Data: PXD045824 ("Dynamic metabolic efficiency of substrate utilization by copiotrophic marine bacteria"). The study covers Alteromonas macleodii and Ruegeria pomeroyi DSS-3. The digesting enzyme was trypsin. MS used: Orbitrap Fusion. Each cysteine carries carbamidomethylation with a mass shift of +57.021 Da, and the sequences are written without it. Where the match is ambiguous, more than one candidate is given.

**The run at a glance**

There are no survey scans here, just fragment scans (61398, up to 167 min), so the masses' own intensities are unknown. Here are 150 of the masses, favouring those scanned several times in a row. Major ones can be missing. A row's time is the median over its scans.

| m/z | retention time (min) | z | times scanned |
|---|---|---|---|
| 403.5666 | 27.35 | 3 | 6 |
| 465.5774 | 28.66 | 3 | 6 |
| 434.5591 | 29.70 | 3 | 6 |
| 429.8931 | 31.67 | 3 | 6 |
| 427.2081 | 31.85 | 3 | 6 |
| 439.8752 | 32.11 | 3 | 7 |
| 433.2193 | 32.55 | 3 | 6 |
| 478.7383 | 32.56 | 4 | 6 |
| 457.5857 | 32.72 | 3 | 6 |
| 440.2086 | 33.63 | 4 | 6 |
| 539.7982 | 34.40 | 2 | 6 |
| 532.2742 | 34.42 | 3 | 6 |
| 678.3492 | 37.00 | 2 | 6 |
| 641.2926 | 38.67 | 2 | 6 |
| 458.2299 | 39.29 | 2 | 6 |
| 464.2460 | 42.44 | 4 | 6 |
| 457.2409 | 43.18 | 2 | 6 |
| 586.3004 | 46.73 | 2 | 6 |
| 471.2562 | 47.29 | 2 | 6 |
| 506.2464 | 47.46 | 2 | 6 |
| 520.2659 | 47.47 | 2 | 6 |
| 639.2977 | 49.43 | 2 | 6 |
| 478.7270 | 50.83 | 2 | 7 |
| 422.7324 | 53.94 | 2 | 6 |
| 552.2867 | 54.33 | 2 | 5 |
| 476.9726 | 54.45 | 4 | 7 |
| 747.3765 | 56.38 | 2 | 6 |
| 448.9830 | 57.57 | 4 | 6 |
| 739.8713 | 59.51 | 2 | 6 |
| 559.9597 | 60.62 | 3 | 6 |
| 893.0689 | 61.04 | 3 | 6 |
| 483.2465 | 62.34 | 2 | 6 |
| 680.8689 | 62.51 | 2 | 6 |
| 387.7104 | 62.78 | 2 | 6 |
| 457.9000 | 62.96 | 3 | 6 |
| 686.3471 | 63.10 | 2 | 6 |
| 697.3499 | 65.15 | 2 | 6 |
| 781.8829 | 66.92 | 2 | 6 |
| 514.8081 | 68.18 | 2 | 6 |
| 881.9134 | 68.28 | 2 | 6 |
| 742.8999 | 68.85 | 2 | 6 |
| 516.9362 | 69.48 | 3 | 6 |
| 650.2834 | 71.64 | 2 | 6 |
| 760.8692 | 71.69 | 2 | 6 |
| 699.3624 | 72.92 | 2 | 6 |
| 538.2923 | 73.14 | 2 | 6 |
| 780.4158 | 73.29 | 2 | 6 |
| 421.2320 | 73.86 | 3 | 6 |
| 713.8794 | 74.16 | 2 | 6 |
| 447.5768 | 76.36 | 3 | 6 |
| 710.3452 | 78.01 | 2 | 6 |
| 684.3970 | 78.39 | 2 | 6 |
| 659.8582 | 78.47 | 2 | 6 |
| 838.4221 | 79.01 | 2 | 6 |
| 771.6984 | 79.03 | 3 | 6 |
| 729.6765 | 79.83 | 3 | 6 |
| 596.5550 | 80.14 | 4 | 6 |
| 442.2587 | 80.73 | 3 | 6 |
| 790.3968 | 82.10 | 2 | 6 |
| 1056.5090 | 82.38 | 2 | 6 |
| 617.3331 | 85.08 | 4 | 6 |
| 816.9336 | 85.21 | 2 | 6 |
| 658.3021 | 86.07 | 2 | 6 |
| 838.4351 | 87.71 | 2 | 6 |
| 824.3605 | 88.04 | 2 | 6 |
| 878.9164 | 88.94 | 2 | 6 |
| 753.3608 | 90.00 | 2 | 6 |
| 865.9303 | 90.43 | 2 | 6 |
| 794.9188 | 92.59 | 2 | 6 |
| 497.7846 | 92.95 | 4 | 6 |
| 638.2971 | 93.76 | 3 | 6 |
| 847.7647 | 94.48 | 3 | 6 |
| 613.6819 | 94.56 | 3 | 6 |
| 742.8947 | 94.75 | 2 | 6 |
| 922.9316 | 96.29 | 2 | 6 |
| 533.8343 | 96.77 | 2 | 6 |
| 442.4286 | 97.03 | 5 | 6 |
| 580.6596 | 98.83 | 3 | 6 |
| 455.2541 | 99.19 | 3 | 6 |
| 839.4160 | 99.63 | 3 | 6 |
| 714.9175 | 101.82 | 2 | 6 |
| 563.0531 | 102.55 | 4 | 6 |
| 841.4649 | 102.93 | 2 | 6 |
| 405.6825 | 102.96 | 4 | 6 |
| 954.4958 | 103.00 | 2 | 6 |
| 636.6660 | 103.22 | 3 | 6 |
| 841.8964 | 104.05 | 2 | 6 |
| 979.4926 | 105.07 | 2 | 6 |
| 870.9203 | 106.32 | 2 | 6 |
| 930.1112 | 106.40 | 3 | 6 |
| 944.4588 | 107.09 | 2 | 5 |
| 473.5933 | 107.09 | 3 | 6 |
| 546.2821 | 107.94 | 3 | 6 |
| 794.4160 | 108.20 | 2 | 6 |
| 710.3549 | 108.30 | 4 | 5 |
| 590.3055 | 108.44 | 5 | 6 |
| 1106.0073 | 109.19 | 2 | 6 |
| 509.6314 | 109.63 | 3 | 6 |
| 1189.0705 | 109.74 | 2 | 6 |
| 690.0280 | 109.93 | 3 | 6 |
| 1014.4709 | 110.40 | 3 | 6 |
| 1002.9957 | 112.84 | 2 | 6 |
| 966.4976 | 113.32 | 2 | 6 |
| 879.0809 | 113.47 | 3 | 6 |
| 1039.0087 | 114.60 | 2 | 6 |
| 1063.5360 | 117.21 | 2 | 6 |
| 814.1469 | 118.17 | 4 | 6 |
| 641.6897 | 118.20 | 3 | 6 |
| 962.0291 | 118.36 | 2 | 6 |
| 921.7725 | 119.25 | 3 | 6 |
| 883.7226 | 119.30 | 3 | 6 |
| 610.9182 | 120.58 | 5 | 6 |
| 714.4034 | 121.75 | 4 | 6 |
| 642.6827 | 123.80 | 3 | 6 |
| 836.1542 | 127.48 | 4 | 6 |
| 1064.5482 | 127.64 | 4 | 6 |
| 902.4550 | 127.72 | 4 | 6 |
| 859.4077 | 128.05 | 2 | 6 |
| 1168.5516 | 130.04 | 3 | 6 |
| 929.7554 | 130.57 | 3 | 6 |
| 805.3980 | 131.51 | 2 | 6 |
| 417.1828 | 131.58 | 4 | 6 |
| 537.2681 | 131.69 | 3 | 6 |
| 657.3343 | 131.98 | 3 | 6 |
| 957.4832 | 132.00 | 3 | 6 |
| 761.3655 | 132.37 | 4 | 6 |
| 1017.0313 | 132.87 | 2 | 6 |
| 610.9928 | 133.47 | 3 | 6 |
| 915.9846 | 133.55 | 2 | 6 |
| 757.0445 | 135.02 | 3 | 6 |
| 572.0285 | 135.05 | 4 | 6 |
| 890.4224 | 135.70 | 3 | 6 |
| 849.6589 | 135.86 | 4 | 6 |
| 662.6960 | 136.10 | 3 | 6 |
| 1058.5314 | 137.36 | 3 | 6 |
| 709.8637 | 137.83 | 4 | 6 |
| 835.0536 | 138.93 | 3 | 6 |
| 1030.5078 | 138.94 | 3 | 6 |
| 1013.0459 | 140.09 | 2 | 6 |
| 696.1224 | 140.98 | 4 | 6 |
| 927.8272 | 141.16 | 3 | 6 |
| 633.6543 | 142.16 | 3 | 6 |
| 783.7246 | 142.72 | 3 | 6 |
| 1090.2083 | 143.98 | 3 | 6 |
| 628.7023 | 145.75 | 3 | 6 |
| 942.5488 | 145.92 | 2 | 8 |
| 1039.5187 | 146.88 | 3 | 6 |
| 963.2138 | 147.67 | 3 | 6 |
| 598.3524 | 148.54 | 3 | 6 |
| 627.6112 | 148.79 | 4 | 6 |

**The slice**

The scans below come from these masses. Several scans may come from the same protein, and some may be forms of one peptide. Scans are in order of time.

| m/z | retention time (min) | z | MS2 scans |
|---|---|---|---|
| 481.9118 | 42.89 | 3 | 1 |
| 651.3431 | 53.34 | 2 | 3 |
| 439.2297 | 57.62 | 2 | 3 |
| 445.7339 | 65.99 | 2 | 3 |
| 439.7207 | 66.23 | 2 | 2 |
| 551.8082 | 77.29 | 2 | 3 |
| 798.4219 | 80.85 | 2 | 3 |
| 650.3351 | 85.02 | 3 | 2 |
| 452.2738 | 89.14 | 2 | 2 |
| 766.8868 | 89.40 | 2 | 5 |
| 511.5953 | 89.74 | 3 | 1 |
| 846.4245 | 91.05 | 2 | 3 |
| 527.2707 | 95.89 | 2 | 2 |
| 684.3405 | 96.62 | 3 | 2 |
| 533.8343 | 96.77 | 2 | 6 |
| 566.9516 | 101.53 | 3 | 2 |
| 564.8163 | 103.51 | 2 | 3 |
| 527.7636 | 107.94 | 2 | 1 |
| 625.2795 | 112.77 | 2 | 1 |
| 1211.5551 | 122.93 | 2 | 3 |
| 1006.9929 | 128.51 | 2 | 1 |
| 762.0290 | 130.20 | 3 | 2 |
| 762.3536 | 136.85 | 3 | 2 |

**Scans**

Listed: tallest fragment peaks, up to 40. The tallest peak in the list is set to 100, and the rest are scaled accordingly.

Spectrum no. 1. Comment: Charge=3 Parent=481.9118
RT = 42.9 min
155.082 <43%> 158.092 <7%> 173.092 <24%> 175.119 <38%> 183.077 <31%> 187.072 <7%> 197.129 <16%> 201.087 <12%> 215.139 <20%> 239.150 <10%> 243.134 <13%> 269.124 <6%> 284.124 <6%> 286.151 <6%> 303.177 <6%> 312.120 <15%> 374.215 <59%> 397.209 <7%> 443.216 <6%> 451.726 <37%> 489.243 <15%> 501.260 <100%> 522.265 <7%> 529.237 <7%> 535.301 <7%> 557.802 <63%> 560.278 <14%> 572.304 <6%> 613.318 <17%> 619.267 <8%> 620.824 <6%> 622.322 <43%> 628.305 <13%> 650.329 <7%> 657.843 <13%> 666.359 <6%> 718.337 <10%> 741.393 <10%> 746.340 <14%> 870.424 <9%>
Assigned peaks:
* 158.092 = y1-NH3
* 173.092 = a2
* 175.119 = y1
* 183.077 = b2-H2O
* 187.072 = int. GE
* 201.087 = b2
* 215.139 = int. EI-CO
* 243.134 = int. EI
* 286.151 = y2-NH3
* 303.177 = y2
* 312.120 = b3-H2O
* 374.215 = y3
* 443.216 = b4
* 451.726 = y8++
* 489.243 = y4
* 501.260 = y9++
* 557.802 = y10++
* 560.278 = y5
* 613.318 = y11-H2O++
* 622.322 = y11++
* 657.843 = y12++
* 746.340 = y7
ID: EAEIVRGEADAQR, 99%

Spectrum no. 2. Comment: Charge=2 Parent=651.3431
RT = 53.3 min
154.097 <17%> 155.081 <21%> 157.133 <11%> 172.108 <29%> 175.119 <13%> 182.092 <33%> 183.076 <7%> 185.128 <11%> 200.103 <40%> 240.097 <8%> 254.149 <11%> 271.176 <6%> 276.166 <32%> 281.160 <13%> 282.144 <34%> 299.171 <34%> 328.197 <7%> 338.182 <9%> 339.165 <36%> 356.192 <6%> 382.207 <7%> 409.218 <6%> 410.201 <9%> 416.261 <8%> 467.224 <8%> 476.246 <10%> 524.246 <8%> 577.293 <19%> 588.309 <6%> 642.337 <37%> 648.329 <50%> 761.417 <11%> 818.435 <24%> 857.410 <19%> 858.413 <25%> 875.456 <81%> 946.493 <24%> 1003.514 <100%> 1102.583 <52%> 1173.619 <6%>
Assigned peaks:
* 157.133 = int. IA-CO
* 172.108 = a2
* 175.119 = y1
* 182.092 = b2-H2O
* 183.076 = b2-NH3
* 185.128 = int. IA
* 200.103 = b2
* 271.176 = a3
* 276.166 = y2
* 281.160 = b3-H2O
* 282.144 = b3-NH3
* 299.171 = b3
* 328.197 = a4
* 338.182 = b4-H2O
* 339.165 = b4-NH3
* 356.192 = b4
* 409.218 = b5-H2O
* 410.201 = b5-NH3
* 467.224 = b6-NH3
* 476.246 = y4
* 524.246 = b7-NH3
* 577.293 = y5
* 642.337 = parent-H2O++
* 648.329 = y6
* 761.417 = y7
* 818.435 = y8
* 875.456 = y9
* 946.493 = y10
* 1003.514 = y11
* 1102.583 = y12
* 1173.619 = y13
ID: QAVGAGGIATAETR, 99%

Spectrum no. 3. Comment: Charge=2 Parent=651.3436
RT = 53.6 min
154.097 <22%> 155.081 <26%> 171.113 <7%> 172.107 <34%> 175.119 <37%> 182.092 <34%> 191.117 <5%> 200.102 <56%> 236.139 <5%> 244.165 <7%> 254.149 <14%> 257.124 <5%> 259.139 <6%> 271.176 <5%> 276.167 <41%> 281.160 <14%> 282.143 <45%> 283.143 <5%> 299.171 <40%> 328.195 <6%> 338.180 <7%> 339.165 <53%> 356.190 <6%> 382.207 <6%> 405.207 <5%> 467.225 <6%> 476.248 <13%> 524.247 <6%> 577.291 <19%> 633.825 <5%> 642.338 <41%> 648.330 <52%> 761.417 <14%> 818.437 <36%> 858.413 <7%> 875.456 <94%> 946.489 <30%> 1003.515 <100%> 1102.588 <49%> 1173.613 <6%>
Same precursor as scan 2 and at about the same time. The peaks in common include scan 2's y6, y7, y8, y9, y10, y11, y12 and y13.
Assigned peaks:
* 171.113 = int. AV
* 172.107 = a2
* 175.119 = y1
* 182.092 = b2-H2O
* 200.102 = b2
* 259.139 = y2-NH3
* 271.176 = a3
* 276.167 = y2
* 281.160 = b3-H2O
* 282.143 = b3-NH3
* 299.171 = b3
* 328.195 = a4
* 338.180 = b4-H2O
* 339.165 = b4-NH3
* 356.190 = b4
* 405.207 = y3
* 467.225 = b6-NH3
* 476.248 = y4
* 524.247 = b7-NH3
* 577.291 = y5
* 642.338 = parent-H2O++
* 648.330 = y6
* 761.417 = y7
* 818.437 = y8
* 875.456 = y9
* 946.489 = y10
* 1003.515 = y11
* 1102.588 = y12
* 1173.613 = y13
ID: QAVGAGGIATAETR, 99%

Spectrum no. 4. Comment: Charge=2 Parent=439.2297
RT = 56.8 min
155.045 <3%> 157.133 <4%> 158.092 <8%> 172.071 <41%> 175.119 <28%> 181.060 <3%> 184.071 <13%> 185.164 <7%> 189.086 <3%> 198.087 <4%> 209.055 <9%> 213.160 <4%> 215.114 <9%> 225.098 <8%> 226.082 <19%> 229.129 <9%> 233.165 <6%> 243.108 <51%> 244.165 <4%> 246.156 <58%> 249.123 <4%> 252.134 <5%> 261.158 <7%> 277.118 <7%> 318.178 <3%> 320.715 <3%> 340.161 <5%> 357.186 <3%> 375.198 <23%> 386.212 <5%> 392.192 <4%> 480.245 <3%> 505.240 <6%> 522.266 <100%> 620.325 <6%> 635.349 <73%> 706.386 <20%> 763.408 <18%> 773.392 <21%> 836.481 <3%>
Assigned peaks:
* 155.045 = b2-NH3
* 158.092 = y1-NH3
* 172.071 = b2
* 175.119 = y1
* 215.114 = a3
* 225.098 = b3-H2O
* 226.082 = b3-NH3
* 229.129 = y2-NH3
* 233.165 = int. IF-CO
* 243.108 = b3
* 246.156 = y2
* 249.123 = int. FE-CO
* 261.158 = int. IF
* 277.118 = int. FE
* 318.178 = y5++
* 357.186 = y3-H2O
* 375.198 = y3
* 505.240 = y4-NH3
* 522.266 = y4
* 635.349 = y5
* 706.386 = y6
* 763.408 = y7
ID: NGAIFEAR, 99%

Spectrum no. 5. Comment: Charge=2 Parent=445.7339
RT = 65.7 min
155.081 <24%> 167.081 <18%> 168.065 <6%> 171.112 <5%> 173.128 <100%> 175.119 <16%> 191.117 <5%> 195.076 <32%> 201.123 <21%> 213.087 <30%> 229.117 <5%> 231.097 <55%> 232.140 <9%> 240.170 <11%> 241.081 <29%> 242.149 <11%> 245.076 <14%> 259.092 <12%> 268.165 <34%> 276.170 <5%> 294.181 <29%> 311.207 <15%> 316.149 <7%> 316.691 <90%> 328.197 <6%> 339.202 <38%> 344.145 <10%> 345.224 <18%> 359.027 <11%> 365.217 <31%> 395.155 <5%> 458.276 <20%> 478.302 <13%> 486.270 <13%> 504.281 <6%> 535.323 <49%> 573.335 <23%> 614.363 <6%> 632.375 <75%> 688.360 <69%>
Assigned peaks:
* 155.081 = int. PG
* 171.112 = int. GL
* 231.097 = a2
* 241.081 = b2-H2O
* 242.149 = int. GLA
* 259.092 = b2
* 268.165 = y5++
* 276.170 = y2-H2O
* 294.181 = y2
* 316.691 = y6++
* 339.202 = int. PGLA
* 365.217 = y3
* 395.155 = b4-H2O
* 478.302 = y4
* 486.270 = int. PGLAF
* 535.323 = y5
* 632.375 = y6
ID: EEPGLAFK, 99%

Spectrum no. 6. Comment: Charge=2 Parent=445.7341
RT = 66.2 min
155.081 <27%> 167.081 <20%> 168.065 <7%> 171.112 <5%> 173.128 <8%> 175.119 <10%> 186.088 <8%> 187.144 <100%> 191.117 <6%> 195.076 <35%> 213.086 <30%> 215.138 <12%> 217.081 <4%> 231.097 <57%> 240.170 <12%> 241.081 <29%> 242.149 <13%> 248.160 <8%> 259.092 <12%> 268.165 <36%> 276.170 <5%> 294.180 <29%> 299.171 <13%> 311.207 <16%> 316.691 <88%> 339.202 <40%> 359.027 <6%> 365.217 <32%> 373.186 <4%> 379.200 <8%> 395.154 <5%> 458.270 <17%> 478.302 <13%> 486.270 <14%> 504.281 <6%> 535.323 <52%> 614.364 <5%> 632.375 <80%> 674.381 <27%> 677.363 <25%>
Same precursor as scan 5. The peaks in common include that scan's b2, y2, y3, y4, y5, y5++, y6 and y6++.
Assigned peaks:
* 155.081 = int. PG
* 171.112 = int. GL
* 231.097 = a2
* 241.081 = b2-H2O
* 242.149 = int. GLA
* 259.092 = b2
* 268.165 = y5++
* 276.170 = y2-H2O
* 294.180 = y2
* 316.691 = y6++
* 339.202 = int. PGLA
* 365.217 = y3
* 395.154 = b4-H2O
* 478.302 = y4
* 486.270 = int. PGLAF
* 535.323 = y5
* 632.375 = y6
ID: EEPGLAFK, 99%

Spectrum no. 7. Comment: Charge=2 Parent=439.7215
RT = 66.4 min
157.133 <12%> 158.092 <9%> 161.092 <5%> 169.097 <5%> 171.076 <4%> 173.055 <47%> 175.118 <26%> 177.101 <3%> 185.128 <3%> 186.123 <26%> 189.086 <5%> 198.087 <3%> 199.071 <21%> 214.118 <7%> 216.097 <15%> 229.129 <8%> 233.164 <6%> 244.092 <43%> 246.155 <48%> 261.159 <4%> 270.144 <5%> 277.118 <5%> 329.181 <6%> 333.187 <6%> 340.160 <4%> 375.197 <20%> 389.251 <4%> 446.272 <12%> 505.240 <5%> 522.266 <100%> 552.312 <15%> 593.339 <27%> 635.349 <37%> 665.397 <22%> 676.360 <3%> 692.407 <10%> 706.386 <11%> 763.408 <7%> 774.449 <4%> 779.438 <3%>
Compared with scan 4, the neutral mass is about 0.98 Da heavier. The peaks in common include that scan's y1, y2, y3, y4, y5, y6 and y7. Shifted by that mass: scan 4's b2 to 173.055, b3 to 244.092.
Assigned peaks:
* 157.133 = int. AI-CO
* 158.092 = y1-NH3
* 173.055 = b2
* 175.118 = y1
* 185.128 = int. AI
* 216.097 = a3
* 229.129 = y2-NH3
* 233.164 = int. IF-CO
* 244.092 = b3
* 246.155 = y2
* 261.159 = int. IF
* 277.118 = int. FE
* 375.197 = y3
* 505.240 = y4-NH3
* 522.266 = y4
* 635.349 = y5
* 706.386 = y6
* 763.408 = y7
ID: N(+0.98)GAIFEAR, 99%

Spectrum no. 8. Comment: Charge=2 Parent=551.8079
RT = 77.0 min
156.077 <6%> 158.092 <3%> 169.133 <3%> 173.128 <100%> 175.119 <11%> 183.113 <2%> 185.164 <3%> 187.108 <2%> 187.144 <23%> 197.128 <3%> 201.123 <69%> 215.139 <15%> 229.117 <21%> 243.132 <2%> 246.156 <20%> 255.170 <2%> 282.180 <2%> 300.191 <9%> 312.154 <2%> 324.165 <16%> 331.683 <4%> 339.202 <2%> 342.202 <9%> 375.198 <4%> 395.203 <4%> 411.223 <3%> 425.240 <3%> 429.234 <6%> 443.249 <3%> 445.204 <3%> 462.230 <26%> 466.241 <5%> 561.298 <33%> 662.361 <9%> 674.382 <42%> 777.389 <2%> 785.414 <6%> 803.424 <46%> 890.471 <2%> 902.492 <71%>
Assigned peaks:
* 158.092 = y1-NH3
* 173.128 = a2
* 175.119 = y1
* 183.113 = b2-H2O
* 187.108 = int. VS
* 201.123 = b2
* 215.139 = int. EL-CO
* 229.117 = int. VE
* 243.132 = int. EL
* 246.156 = y2
* 282.180 = b3-H2O
* 300.191 = b3
* 342.202 = int. VEL
* 375.198 = y3
* 411.223 = b4-H2O
* 429.234 = b4
* 445.204 = y4-NH3
* 462.230 = y4
* 561.298 = y5
* 674.382 = y6
* 785.414 = y7-H2O
* 803.424 = y7
* 902.492 = y8
ID: TVVELVSEAR, 99%

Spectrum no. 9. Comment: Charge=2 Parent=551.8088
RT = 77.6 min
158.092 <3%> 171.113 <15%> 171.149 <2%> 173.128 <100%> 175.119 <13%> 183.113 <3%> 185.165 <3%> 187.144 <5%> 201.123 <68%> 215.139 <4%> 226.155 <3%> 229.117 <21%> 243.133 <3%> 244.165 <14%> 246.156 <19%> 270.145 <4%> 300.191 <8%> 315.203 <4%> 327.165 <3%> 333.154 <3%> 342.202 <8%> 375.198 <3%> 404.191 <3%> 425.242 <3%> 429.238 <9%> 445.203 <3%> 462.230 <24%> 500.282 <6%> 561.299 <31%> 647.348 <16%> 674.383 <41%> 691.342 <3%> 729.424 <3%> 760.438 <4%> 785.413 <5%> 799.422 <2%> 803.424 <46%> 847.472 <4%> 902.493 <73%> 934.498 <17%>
The same precursor as scan 8. Recurring here: that scan's y1, y2, y3, y4, y5, y6, y7 and y8.
Assigned peaks:
* 158.092 = y1-NH3
* 173.128 = a2
* 175.119 = y1
* 183.113 = b2-H2O
* 201.123 = b2
* 215.139 = int. EL-CO
* 229.117 = int. VE
* 243.133 = int. EL
* 246.156 = y2
* 300.191 = b3
* 342.202 = int. VEL
* 375.198 = y3
* 429.238 = b4
* 445.203 = y4-NH3
* 462.230 = y4
* 561.299 = y5
* 674.383 = y6
* 785.413 = y7-H2O
* 803.424 = y7
* 902.493 = y8
ID: TVVELVSEAR, 99%

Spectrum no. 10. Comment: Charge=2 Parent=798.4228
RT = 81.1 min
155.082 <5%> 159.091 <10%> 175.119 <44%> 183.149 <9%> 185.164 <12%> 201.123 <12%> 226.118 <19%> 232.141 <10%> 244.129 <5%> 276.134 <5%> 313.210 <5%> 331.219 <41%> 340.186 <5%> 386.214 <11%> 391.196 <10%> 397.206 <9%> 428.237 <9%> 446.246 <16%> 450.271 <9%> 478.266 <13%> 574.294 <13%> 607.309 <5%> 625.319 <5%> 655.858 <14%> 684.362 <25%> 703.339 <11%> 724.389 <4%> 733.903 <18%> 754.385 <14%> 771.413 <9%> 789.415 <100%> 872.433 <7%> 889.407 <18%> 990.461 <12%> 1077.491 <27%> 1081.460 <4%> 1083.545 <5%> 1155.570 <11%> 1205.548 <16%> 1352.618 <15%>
Assigned peaks:
* 155.082 = int. GP
* 175.119 = y1
* 201.123 = a2
* 313.210 = y2-H2O
* 331.219 = y2
* 340.186 = int. PLE
* 397.206 = int. GPLE
* 428.237 = y3-H2O
* 446.246 = y3
* 478.266 = b5-H2O
* 607.309 = b6-H2O
* 625.319 = b6
* 655.858 = y11++
* 684.362 = y12++
* 724.389 = b7
* 733.903 = y13++
* 754.385 = y6-NH3
* 771.413 = y6
* 789.415 = parent-H2O++
* 1083.545 = y9-NH3
ID: EVGPLEVTPLDDRR, 99%
Likely also present: DKFQSTWEAAAEGR/2 at m/z 798.38, with y2 232.141, b2 244.129, b3 391.196, y6 574.294, y7 703.339, y9 990.461, y10 1077.491, y11 1205.548, y12 1352.618

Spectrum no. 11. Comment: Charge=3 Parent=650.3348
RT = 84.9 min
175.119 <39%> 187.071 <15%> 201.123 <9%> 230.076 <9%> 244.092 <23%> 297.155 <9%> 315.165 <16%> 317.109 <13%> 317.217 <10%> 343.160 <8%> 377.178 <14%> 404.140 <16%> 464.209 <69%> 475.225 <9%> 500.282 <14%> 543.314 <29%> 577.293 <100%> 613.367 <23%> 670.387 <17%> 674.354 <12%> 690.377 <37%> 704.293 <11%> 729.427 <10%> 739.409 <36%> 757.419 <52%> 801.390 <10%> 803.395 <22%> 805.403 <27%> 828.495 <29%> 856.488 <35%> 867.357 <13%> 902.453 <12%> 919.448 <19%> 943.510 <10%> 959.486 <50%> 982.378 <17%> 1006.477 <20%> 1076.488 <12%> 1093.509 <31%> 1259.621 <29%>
Assigned peaks:
* 175.119 = y1
* 201.123 = int. LS
* 230.076 = int. ND
* 317.109 = int. SND
* 343.160 = int. NDI
* 377.178 = y3
* 404.140 = int. SSND
* 464.209 = y4
* 500.282 = b4
* 577.293 = y5
* 613.367 = b5
* 670.387 = b6
* 690.377 = y6
* 729.427 = a7
* 739.409 = b7-H2O
* 757.419 = b7
* 805.403 = y7
* 828.495 = a8
* 856.488 = b8
* 919.448 = y8
* 1006.477 = y9
* 1076.488 = y10-NH3
* 1093.509 = y10
* 1259.621 = b12
ID: TREILGSVSSNDILSSDR, 99%

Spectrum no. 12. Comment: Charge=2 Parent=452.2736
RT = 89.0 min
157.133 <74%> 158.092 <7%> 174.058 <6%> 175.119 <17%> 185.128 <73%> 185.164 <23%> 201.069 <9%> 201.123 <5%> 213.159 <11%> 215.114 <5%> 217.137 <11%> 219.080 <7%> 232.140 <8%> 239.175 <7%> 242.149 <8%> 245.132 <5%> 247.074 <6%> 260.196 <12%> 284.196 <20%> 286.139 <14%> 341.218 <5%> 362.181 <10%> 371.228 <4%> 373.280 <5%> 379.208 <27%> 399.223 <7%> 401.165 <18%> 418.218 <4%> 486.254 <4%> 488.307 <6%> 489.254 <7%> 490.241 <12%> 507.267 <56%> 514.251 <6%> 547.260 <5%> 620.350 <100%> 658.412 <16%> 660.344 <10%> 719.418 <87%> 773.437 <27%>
Assigned peaks:
* 157.133 = a2
* 158.092 = y1-NH3
* 175.119 = y1
* 185.128 = b2
* 185.164 = int. LV-CO
* 213.159 = int. LV
* 215.114 = y2-NH3
* 232.140 = y2
* 242.149 = int. LQ
* 284.196 = b3
* 341.218 = int. VLQ
* 362.181 = y3-NH3
* 379.208 = y3
* 489.254 = y4-H2O
* 490.241 = y4-NH3
* 507.267 = y4
* 620.350 = y5
* 719.418 = y6
ID: ALVLQFGR, 99%

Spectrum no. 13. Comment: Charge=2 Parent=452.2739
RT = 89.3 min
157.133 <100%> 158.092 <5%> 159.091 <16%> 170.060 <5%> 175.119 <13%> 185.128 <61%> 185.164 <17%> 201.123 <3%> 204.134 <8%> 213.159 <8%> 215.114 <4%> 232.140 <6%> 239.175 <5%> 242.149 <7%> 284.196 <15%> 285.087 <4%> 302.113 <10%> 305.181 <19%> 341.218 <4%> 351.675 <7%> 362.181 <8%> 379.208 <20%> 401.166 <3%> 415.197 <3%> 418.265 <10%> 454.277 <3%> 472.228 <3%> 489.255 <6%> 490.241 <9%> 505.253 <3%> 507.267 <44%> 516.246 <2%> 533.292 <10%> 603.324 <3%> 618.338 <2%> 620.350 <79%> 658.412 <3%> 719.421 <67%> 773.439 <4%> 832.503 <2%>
The same precursor as scan 12 and at about the same time. The peaks in common include scan 12's b2, b3, y1, y2, y3, y4, y5 and y6.
Assigned peaks:
* 157.133 = a2
* 158.092 = y1-NH3
* 175.119 = y1
* 185.128 = b2
* 185.164 = int. LV-CO
* 213.159 = int. LV
* 215.114 = y2-NH3
* 232.140 = y2
* 242.149 = int. LQ
* 284.196 = b3
* 341.218 = int. VLQ
* 362.181 = y3-NH3
* 379.208 = y3
* 489.255 = y4-H2O
* 490.241 = y4-NH3
* 507.267 = y4
* 603.324 = y5-NH3
* 620.350 = y5
* 719.421 = y6
* 832.503 = y7
ID: ALVLQFGR, 99%

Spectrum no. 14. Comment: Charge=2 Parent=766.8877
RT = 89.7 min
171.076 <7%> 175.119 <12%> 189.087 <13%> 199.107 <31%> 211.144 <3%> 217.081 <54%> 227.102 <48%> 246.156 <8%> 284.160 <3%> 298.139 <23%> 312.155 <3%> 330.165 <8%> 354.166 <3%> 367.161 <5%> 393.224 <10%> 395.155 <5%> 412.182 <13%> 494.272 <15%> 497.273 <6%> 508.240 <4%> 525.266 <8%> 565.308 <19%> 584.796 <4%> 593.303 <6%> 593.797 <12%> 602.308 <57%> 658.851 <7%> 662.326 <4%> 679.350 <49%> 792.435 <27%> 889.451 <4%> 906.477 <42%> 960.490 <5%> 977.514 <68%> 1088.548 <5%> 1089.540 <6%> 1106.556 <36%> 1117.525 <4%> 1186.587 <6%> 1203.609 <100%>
Assigned peaks:
* 175.119 = y1
* 189.087 = a2
* 199.107 = int. PE-CO
* 211.144 = int. LP
* 217.081 = b2
* 227.102 = int. PE
* 246.156 = y2
* 298.139 = int. PEA
* 312.155 = b3-H2O
* 330.165 = b3
* 393.224 = y3
* 412.182 = int. PEAN
* 494.272 = y4
* 525.266 = int. PEANL
* 565.308 = y5
* 593.303 = y11-H2O++
* 593.797 = y11-NH3++
* 602.308 = y11++
* 658.851 = y12++
* 662.326 = y6-NH3
* 679.350 = y6
* 792.435 = y7
* 889.451 = y8-NH3
* 906.477 = y8
* 960.490 = y9-NH3
* 977.514 = y9
* 1088.548 = y10-H2O
* 1089.540 = y10-NH3
* 1106.556 = y10
* 1186.587 = y11-NH3
* 1203.609 = y11
ID: TDLPEANLNATFAR, 99%

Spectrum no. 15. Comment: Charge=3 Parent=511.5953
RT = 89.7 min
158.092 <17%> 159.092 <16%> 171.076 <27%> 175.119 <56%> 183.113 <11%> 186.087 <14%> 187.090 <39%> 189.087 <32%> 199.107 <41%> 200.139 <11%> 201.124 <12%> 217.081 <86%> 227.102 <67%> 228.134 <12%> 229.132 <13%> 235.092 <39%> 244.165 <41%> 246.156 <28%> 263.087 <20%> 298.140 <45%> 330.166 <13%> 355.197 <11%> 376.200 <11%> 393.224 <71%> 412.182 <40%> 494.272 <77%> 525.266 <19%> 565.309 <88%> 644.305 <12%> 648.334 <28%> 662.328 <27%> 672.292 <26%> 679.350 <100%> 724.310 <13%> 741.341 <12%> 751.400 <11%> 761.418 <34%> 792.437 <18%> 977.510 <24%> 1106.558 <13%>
The same neutral mass as scan 14, at another charge and at about the same time. The peaks in common include that scan's y2, y3, y4, y5, y6, y7, y9 and y10.
Assigned peaks:
* 158.092 = y1-NH3
* 175.119 = y1
* 186.087 = int. AN
* 189.087 = a2
* 199.107 = int. PE-CO
* 200.139 = int. NL-CO
* 217.081 = b2
* 227.102 = int. PE
* 228.134 = int. NL
* 229.132 = y2-NH3
* 246.156 = y2
* 298.140 = int. PEA
* 330.166 = b3
* 376.200 = y3-NH3
* 393.224 = y3
* 412.182 = int. PEAN
* 494.272 = y4
* 525.266 = int. PEANL
* 565.309 = y5
* 662.328 = y6-NH3
* 679.350 = y6
* 724.310 = b7-NH3
* 741.341 = b7
* 792.437 = y7
* 977.510 = y9
* 1106.558 = y10
ID: TDLPEANLNATFAR, 99%

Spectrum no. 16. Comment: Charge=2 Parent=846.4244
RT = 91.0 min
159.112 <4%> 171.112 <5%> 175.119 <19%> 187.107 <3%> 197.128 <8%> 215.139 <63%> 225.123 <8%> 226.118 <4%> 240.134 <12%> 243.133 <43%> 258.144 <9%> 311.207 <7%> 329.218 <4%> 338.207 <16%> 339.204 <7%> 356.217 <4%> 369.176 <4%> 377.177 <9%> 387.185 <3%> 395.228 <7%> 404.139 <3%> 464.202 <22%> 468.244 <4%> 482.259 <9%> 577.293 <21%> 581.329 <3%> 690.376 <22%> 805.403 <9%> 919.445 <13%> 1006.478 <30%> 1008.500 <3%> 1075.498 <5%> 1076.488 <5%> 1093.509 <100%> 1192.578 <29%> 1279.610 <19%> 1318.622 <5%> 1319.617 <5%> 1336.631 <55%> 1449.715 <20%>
Compared with scan 11, this peptide measures about 257.15 Da lighter. Shared peaks include scan 11's y1, y3, y5, y6, y7, y8, y9 and y10. Moved by the same mass: that scan's b4 to 243.133 (b2 here), b5 to 356.217 (b3 here).
Assigned peaks:
* 159.112 = int. SV-CO
* 171.112 = int. LG
* 175.119 = y1
* 187.107 = int. SV
* 215.139 = a2
* 225.123 = b2-H2O
* 240.134 = int. LGS-H2O
* 243.133 = b2
* 258.144 = int. LGS
* 338.207 = b3-H2O
* 356.217 = b3
* 377.177 = y3
* 395.228 = b4-H2O
* 404.139 = int. SSND
* 482.259 = b5-H2O
* 577.293 = y5
* 581.329 = b6-H2O
* 690.376 = y6
* 805.403 = y7
* 919.445 = y8
* 1006.478 = y9
* 1075.498 = y10-H2O
* 1076.488 = y10-NH3
* 1093.509 = y10
* 1192.578 = y11
* 1279.610 = y12
* 1318.622 = y13-H2O
* 1319.617 = y13-H2O iso1
* 1336.631 = y13
* 1449.715 = y14
ID: EILGSVSSNDILSSDR, 99%

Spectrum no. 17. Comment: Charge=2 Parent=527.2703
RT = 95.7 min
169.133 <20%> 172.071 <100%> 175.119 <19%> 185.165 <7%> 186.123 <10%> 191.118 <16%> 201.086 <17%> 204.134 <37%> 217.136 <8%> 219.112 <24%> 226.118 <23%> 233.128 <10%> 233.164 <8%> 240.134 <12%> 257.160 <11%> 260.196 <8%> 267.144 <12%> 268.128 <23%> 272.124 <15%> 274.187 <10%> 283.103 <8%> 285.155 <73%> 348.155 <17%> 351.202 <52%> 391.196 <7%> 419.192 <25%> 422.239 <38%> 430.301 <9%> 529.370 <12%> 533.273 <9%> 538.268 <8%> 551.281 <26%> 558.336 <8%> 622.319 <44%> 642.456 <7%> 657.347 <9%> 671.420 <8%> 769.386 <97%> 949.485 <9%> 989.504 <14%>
Assigned peaks:
* 172.071 = b2
* 186.123 = y2-H2O
* 191.118 = int. FA-CO
* 201.086 = int. AE
* 204.134 = y2
* 219.112 = int. FA
* 257.160 = a3
* 267.144 = b3-H2O
* 268.128 = b3-NH3
* 272.124 = int. AEA
* 285.155 = b3
* 348.155 = int. FAE
* 351.202 = y3
* 419.192 = int. FAEA
* 422.239 = y4
* 533.273 = y5-H2O
* 551.281 = y5
* 622.319 = y6
* 769.386 = y7
ID: NGIFAEAFGK, 99%

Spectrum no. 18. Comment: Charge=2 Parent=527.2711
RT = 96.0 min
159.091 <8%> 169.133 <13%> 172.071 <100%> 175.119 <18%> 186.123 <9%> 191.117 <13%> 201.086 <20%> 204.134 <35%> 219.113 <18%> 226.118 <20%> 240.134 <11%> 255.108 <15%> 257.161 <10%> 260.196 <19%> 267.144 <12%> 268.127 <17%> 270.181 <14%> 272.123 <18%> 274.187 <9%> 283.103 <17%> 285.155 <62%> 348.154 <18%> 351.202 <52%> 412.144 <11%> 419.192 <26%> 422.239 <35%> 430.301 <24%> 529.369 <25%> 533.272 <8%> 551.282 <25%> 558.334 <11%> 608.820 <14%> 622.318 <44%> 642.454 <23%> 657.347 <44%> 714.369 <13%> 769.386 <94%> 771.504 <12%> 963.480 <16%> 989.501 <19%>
The same precursor as scan 17 and at about the same time. Recurring here: scan 17's b2, b3, y2, y3, y4, y5, y6 and y7.
Assigned peaks:
* 172.071 = b2
* 186.123 = y2-H2O
* 191.117 = int. FA-CO
* 201.086 = int. AE
* 204.134 = y2
* 219.113 = int. FA
* 257.161 = a3
* 267.144 = b3-H2O
* 268.127 = b3-NH3
* 272.123 = int. AEA
* 285.155 = b3
* 348.154 = int. FAE
* 351.202 = y3
* 419.192 = int. FAEA
* 422.239 = y4
* 533.272 = y5-H2O
* 551.282 = y5
* 622.318 = y6
* 769.386 = y7
ID: NGIFAEAFGK, 99%

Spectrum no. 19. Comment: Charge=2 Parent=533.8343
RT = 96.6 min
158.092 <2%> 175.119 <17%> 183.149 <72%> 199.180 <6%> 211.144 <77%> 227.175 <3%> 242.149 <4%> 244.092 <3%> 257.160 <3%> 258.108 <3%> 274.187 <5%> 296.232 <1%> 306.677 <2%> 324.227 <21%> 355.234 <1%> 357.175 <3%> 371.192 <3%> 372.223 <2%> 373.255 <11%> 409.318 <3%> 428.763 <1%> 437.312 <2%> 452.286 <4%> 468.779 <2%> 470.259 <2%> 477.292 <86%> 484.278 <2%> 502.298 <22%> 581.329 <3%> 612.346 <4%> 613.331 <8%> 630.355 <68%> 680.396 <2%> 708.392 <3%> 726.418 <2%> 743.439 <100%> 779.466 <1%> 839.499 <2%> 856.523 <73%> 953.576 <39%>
Assigned peaks:
* 158.092 = y1-NH3
* 175.119 = y1
* 183.149 = a2
* 199.180 = int. LI-CO
* 211.144 = b2
* 227.175 = int. LI
* 242.149 = int. IQ
* 257.160 = y2-NH3
* 258.108 = int. QE
* 274.187 = y2
* 296.232 = a3
* 306.677 = y5-H2O++
* 324.227 = b3
* 355.234 = int. LIQ
* 357.175 = int. QEV
* 371.192 = int. IQE
* 372.223 = y6++
* 373.255 = y3
* 409.318 = a4
* 428.763 = y7++
* 437.312 = b4
* 452.286 = int. PLIQ
* 468.779 = y8-NH3++
* 470.259 = int. IQEV
* 477.292 = y8++
* 484.278 = int. LIQE
* 502.298 = y4
* 581.329 = int. PLIQE
* 612.346 = y5-H2O
* 613.331 = y5-NH3
* 630.355 = y5
* 680.396 = int. PLIQEV
* 726.418 = y6-NH3
* 743.439 = y6
* 839.499 = y7-NH3
* 856.523 = y7
* 953.576 = y8
ID: IPLIQEVVR, 99%

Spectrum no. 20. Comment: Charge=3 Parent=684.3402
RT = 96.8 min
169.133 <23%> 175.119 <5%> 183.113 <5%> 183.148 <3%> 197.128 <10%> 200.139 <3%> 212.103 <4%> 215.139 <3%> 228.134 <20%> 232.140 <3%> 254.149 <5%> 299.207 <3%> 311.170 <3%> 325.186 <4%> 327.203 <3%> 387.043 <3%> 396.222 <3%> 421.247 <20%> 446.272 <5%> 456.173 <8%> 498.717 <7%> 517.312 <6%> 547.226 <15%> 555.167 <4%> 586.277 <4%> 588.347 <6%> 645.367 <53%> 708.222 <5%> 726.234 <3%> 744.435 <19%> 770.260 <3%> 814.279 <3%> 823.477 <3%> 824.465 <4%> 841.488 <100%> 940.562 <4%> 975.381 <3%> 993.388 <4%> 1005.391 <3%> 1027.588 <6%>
Assigned peaks: -
ID: no peptide assigned

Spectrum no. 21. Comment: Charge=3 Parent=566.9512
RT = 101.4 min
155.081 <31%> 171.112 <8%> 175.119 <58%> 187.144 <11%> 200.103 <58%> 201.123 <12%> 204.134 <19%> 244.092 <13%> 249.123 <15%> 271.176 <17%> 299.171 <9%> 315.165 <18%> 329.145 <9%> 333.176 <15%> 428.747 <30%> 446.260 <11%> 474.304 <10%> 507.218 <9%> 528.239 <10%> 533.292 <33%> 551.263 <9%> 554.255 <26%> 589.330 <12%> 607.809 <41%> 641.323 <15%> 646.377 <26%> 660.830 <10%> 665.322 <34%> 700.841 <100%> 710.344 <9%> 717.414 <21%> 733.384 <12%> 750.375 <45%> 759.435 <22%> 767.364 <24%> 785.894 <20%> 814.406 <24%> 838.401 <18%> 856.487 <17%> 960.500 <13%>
Assigned peaks: -
ID: unknown
Several fragments fit a peptide of similar m/z: AQQEALVNEALSIEGK/3 at m/z 567.30, with b2 200.103, y2 204.134, y3 333.176, y4 446.260, b5 528.239, y5 533.292, b6 641.323, y6 646.377, y7 717.414, y9 960.500

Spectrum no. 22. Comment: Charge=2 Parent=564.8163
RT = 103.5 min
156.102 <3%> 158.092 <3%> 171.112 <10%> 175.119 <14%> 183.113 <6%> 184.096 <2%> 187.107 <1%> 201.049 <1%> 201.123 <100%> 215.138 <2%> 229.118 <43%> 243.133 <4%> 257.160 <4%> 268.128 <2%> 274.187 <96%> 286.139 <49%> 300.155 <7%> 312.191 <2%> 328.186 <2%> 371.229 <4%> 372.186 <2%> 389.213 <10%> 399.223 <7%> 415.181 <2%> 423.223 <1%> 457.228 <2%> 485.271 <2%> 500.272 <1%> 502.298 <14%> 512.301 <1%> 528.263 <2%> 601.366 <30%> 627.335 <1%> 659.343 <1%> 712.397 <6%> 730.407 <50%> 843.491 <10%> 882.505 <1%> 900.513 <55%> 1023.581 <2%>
Assigned peaks:
* 158.092 = y1-NH3
* 171.112 = int. LG
* 175.119 = y1
* 201.123 = a2
* 215.138 = int. LE-CO
* 229.118 = b2
* 243.133 = int. LE
* 257.160 = y2-NH3
* 268.128 = b3-H2O
* 274.187 = y2
* 286.139 = b3
* 300.155 = int. GLE
* 328.186 = int. VID
* 371.229 = a4
* 372.186 = y3-NH3
* 389.213 = y3
* 399.223 = b4
* 457.228 = int. EVID
* 485.271 = y4-NH3
* 500.272 = a5
* 502.298 = y4
* 528.263 = b5
* 601.366 = y5
* 627.335 = b6
* 712.397 = y6-H2O
* 730.407 = y6
* 843.491 = y7
* 882.505 = y8-H2O
* 900.513 = y8
ID: DLGLEVIDVR, 99%

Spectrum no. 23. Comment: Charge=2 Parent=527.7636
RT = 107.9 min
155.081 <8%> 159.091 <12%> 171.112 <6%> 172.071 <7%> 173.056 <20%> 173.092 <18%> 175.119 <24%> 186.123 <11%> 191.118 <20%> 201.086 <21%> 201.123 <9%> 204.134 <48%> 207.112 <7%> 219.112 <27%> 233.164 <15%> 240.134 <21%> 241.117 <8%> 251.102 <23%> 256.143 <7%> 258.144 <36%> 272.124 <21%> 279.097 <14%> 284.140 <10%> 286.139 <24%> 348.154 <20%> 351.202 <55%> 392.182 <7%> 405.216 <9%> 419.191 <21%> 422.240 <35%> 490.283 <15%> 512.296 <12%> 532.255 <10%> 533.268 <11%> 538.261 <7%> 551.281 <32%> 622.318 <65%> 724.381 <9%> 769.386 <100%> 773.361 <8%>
Compared with scan 18, the neutral mass is about 0.98 Da heavier. Shared peaks include that scan's y2, y3, y4, y5, y6 and y7. Moved by the same mass: that scan's b2 to 173.056, b3 to 286.139.
Assigned peaks:
* 171.112 = int. GI
* 173.056 = b2
* 173.092 = int. AE-CO
* 186.123 = y2-H2O
* 191.118 = int. FA-CO
* 201.086 = int. AE
* 204.134 = y2
* 219.112 = int. FA
* 258.144 = a3
* 272.124 = int. AEA
* 286.139 = b3
* 348.154 = int. FAE
* 351.202 = y3
* 405.216 = y4-NH3
* 419.191 = int. FAEA
* 422.240 = y4
* 533.268 = y5-H2O
* 551.281 = y5
* 622.318 = y6
* 769.386 = y7
ID: N(+0.98)GIFAEAFGK, 98%

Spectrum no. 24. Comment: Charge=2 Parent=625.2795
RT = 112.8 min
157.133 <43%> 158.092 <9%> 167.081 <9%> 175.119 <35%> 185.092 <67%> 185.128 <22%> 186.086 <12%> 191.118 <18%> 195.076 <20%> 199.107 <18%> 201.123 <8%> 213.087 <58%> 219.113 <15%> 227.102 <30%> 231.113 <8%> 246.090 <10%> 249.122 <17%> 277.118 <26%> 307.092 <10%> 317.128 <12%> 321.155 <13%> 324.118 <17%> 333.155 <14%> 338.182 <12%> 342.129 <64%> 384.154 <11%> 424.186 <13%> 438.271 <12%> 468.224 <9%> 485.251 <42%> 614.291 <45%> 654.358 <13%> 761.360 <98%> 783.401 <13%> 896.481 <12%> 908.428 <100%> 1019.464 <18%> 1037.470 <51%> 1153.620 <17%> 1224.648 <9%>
Assigned peaks:
* 158.092 = y1-NH3
* 175.119 = y1
* 185.092 = a2
* 195.076 = b2-H2O
* 199.107 = int. PE-CO
* 213.087 = b2
* 227.102 = int. PE
* 249.122 = int. EF-CO
* 277.118 = int. EF
* 321.155 = y2-NH3
* 324.118 = b3-H2O
* 338.182 = y2
* 342.129 = b3
* 424.186 = int. EFF
* 468.224 = y3-NH3
* 485.251 = y3
* 614.291 = y4
* 761.360 = y5
* 908.428 = y6
* 1019.464 = y7-H2O
* 1037.470 = y7
ID: DPEFFEFYR, 99%
Likely also present: ALFANMAGSLIEHEQIK/3 at m/z 624.66, with b2 185.128, y5 654.358, y6 783.401, y7 896.481, y10 1153.620, y11 1224.648

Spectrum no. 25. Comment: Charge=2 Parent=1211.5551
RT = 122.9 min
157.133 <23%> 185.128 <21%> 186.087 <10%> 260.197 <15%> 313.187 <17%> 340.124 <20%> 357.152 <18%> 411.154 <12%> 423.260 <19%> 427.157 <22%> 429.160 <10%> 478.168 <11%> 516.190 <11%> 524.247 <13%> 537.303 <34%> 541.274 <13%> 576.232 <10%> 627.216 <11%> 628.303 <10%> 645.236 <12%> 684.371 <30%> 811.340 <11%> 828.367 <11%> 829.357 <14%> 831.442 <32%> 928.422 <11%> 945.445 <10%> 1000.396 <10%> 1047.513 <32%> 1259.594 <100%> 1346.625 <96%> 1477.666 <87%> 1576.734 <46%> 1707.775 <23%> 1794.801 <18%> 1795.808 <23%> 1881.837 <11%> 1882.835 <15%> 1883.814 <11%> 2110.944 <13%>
Assigned peaks:
* 157.133 = a2
* 185.128 = b2
* 186.087 = int. QG
* 260.197 = y2
* 313.187 = b3
* 357.152 = int. QGGN
* 423.260 = y3
* 429.160 = int. PDSE
* 524.247 = b6-NH3
* 537.303 = y4
* 541.274 = b6
* 576.232 = int. PDSEF
* 628.303 = b7
* 684.371 = y5
* 828.367 = b9-H2O
* 829.357 = b9-NH3
* 831.442 = y6
* 928.422 = b10-NH3
* 945.445 = b10
* 1047.513 = y8
* 1259.594 = y10
* 1346.625 = y11
* 1477.666 = y12
* 1576.734 = y13
* 1707.775 = y14
* 1794.801 = y15
* 1795.808 = y15 iso1
* 1881.837 = y16
* 1882.835 = y16 iso1
ID: ALQGGNSSMVMSPDSEFFNYLK, 99%

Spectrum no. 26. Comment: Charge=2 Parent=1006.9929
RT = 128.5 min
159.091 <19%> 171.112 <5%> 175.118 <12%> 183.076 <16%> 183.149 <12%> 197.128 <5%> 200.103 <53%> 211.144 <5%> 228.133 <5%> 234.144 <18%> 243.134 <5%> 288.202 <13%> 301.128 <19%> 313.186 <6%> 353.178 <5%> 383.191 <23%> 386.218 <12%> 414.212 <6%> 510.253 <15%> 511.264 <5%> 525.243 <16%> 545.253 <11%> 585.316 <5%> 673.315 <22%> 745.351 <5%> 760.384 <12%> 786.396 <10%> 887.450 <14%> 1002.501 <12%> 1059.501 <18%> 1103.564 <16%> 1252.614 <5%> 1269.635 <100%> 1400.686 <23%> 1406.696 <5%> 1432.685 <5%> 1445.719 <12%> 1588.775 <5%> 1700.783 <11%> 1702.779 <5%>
Assigned peaks:
* 159.091 = W immonium
* 171.112 = int. LG
* 183.076 = b2-NH3
* 183.149 = int. PL-CO
* 200.103 = b2
* 211.144 = int. PL
* 228.133 = int. LGG
* 234.144 = y2
* 301.128 = int. GGW
* 313.186 = b3
* 353.178 = b4-NH3
* 383.191 = int. PLGD
* 414.212 = int. LGGW
* 510.253 = y4
* 673.315 = y5
* 786.396 = y6
* 887.450 = y7
* 1059.501 = y9
* 1252.614 = y11-NH3
* 1269.635 = y11
* 1400.686 = y12
* 1700.783 = y15
ID: AQLGGWMPLGDTLYFESK, 99%

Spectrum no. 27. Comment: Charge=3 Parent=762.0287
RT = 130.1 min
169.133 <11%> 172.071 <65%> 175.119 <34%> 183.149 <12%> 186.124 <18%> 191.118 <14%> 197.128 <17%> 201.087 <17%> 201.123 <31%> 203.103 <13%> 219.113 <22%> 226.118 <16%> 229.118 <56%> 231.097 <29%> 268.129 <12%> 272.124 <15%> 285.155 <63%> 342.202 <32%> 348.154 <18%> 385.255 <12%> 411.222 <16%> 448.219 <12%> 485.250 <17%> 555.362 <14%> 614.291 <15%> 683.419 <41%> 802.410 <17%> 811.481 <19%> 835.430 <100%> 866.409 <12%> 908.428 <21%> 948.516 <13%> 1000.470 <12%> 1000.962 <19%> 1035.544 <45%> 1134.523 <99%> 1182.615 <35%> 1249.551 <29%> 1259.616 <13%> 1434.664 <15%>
Against scan 24, this peptide measures about 1034.52 Da heavier. The peaks in common include scan 24's y1, y3, y4 and y6.
Assigned peaks:
* 172.071 = b2
* 175.119 = y1
* 268.129 = b3-NH3
* 272.124 = int. AEA
* 285.155 = b3
* 348.154 = int. FAE
* 448.219 = int. FGKD
* 485.250 = y3
* 614.291 = y4
* 908.428 = y6
* 1000.470 = y16++
* 1134.523 = y8
* 1249.551 = y9
* 1434.664 = y11
ID: NGIFAEAFGKDPEFFEFYR, 99%

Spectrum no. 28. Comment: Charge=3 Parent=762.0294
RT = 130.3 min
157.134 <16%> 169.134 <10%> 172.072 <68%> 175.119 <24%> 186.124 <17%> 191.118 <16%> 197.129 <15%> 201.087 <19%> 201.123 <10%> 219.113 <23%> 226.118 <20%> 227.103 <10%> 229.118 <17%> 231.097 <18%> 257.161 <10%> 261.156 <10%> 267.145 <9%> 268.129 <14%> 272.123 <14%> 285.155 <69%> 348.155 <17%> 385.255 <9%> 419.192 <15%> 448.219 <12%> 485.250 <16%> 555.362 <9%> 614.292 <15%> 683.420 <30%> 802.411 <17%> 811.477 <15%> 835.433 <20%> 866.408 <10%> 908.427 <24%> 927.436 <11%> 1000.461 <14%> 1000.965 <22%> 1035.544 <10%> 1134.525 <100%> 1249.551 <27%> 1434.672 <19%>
Same precursor as scan 27 and at about the same time. Recurring here: scan 27's y1, y3, y4, y6, y8, y9, y11 and y16++.
Assigned peaks:
* 172.072 = b2
* 175.119 = y1
* 186.124 = int. GK
* 191.118 = int. FA-CO
* 201.087 = int. AE
* 219.113 = int. FA
* 227.103 = int. PE
* 257.161 = a3
* 267.145 = b3-H2O
* 268.129 = b3-NH3
* 272.123 = int. AEA
* 285.155 = b3
* 348.155 = int. FAE
* 419.192 = int. FAEA
* 448.219 = int. FGKD
* 485.250 = y3
* 614.292 = y4
* 908.427 = y6
* 1000.461 = y16++
* 1000.965 = y16++ iso1
* 1134.525 = y8
* 1249.551 = y9
* 1434.672 = y11
ID: NGIFAEAFGKDPEFFEFYR, 99%

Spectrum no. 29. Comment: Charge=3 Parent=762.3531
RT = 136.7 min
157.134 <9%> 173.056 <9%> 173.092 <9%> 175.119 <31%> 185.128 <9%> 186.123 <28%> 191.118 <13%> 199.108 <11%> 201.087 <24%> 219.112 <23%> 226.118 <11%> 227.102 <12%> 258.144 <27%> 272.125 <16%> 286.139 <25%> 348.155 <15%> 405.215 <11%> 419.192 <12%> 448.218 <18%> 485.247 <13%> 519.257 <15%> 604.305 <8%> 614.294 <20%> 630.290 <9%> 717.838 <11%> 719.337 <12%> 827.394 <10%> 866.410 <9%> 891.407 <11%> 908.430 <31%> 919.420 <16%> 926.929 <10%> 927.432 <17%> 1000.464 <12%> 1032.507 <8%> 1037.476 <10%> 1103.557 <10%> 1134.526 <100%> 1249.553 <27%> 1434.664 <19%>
Against scan 28, this peptide measures about 0.97 Da heavier. Recurring here: scan 28's y1, y3, y4, y8, y9, y11 and y16++.
Assigned peaks:
* 173.056 = b2
* 173.092 = int. AE-CO
* 175.119 = y1
* 186.123 = int. GK
* 191.118 = int. FA-CO
* 199.108 = int. PE-CO
* 201.087 = int. AE
* 219.112 = int. FA
* 227.102 = int. PE
* 258.144 = a3
* 272.125 = int. AEA
* 286.139 = b3
* 348.155 = int. FAE
* 419.192 = int. FAEA
* 448.218 = int. FGKD
* 485.247 = y3
* 614.294 = y4
* 717.838 = y11++
* 891.407 = y14++
* 926.929 = y15++
* 927.432 = y15++ iso1
* 1000.464 = y16++
* 1037.476 = y7
* 1134.526 = y8
* 1249.553 = y9
* 1434.664 = y11
ID: N(+0.98)GIFAEAFGKDPEFFEFYR, 95%

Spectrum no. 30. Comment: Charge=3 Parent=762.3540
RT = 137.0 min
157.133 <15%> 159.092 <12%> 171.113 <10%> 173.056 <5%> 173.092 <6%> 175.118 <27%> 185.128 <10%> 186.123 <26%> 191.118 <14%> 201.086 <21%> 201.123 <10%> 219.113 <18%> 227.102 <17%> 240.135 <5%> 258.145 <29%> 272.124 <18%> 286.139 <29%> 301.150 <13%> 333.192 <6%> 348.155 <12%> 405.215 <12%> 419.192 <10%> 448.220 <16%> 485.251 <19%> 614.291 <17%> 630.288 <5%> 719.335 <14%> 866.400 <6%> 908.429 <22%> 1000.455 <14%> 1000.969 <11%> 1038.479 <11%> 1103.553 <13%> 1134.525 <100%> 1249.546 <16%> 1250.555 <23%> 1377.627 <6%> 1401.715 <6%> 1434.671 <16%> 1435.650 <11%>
Same precursor as scan 29 and at about the same time. The peaks in common include that scan's b3, y1, y3, y4, y8, y9, y11 and y16++.
Assigned peaks:
* 171.113 = int. GI
* 173.056 = b2
* 173.092 = int. AE-CO
* 175.118 = y1
* 186.123 = int. GK
* 191.118 = int. FA-CO
* 201.086 = int. AE
* 219.113 = int. FA
* 227.102 = int. PE
* 258.145 = a3
* 272.124 = int. AEA
* 286.139 = b3
* 301.150 = int. GKD
* 333.192 = int. FGK
* 348.155 = int. FAE
* 419.192 = int. FAEA
* 448.220 = int. FGKD
* 485.251 = y3
* 614.291 = y4
* 1000.455 = y16++
* 1134.525 = y8
* 1249.546 = y9
* 1250.555 = y9 iso1
* 1377.627 = b13
* 1434.671 = y11
ID: N(+0.98)GIFAEAFGKDPEFFEFYR, 95%

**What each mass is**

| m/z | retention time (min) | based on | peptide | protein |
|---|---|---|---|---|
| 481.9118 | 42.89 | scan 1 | EAEIVRGEADAQR | hflC |
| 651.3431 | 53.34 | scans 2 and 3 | QAVGAGGIATAETR | hflC |
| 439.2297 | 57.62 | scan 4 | NGAIFEAR | hflC |
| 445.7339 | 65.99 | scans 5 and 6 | EEPGLAFK | hflC |
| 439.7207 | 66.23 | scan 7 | N(+0.98)GAIFEAR | hflC |
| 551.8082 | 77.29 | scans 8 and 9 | TVVELVSEAR | hflC |
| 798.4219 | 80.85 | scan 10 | EVGPLEVTPLDDRR | hflC |
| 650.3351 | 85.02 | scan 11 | TREILGSVSSNDILSSDR | hflC |
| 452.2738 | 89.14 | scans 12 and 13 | ALVLQFGR | hflC |
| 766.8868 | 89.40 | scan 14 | TDLPEANLNATFAR | hflC |
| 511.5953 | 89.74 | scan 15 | TDLPEANLNATFAR | hflC |
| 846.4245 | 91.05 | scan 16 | EILGSVSSNDILSSDR | hflC |
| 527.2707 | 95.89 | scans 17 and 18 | NGIFAEAFGK | hflC |
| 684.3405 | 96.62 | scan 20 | unknown | - |
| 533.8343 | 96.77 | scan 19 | IPLIQEVVR | hflC |
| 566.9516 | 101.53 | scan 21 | unknown | - |
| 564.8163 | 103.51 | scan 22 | DLGLEVIDVR | hflC |
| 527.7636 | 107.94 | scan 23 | N(+0.98)GIFAEAFGK | hflC |
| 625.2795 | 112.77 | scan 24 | DPEFFEFYR | hflC |
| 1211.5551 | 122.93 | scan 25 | ALQGGNSSMVMSPDSEFFNYLK | hflC |
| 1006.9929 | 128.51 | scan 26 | AQLGGWMPLGDTLYFESK | Lipoprotein (A0A9Q3WK06) |
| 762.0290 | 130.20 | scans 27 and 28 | NGIFAEAFGKDPEFFEFYR | hflC |
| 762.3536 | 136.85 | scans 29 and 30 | N(+0.98)GIFAEAFGKDPEFFEFYR | hflC |

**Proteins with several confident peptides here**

- Scans 1, 2, 3, 4, 5, 6, 7, 8, 9, 10, 11, 12, 13, 14, 15, 16, 17, 18, 19, 22, 23, 24, 25, 27, 28, 29 and 30: 16 peptides of Protein HflC (hflC, Q5LTT2). These scans cover residues 31-38, 44-60, 69-82, 101-114, 123-140, 149-166, 170-183, 213-222, 224-255 and 263-284 of its 291 residues.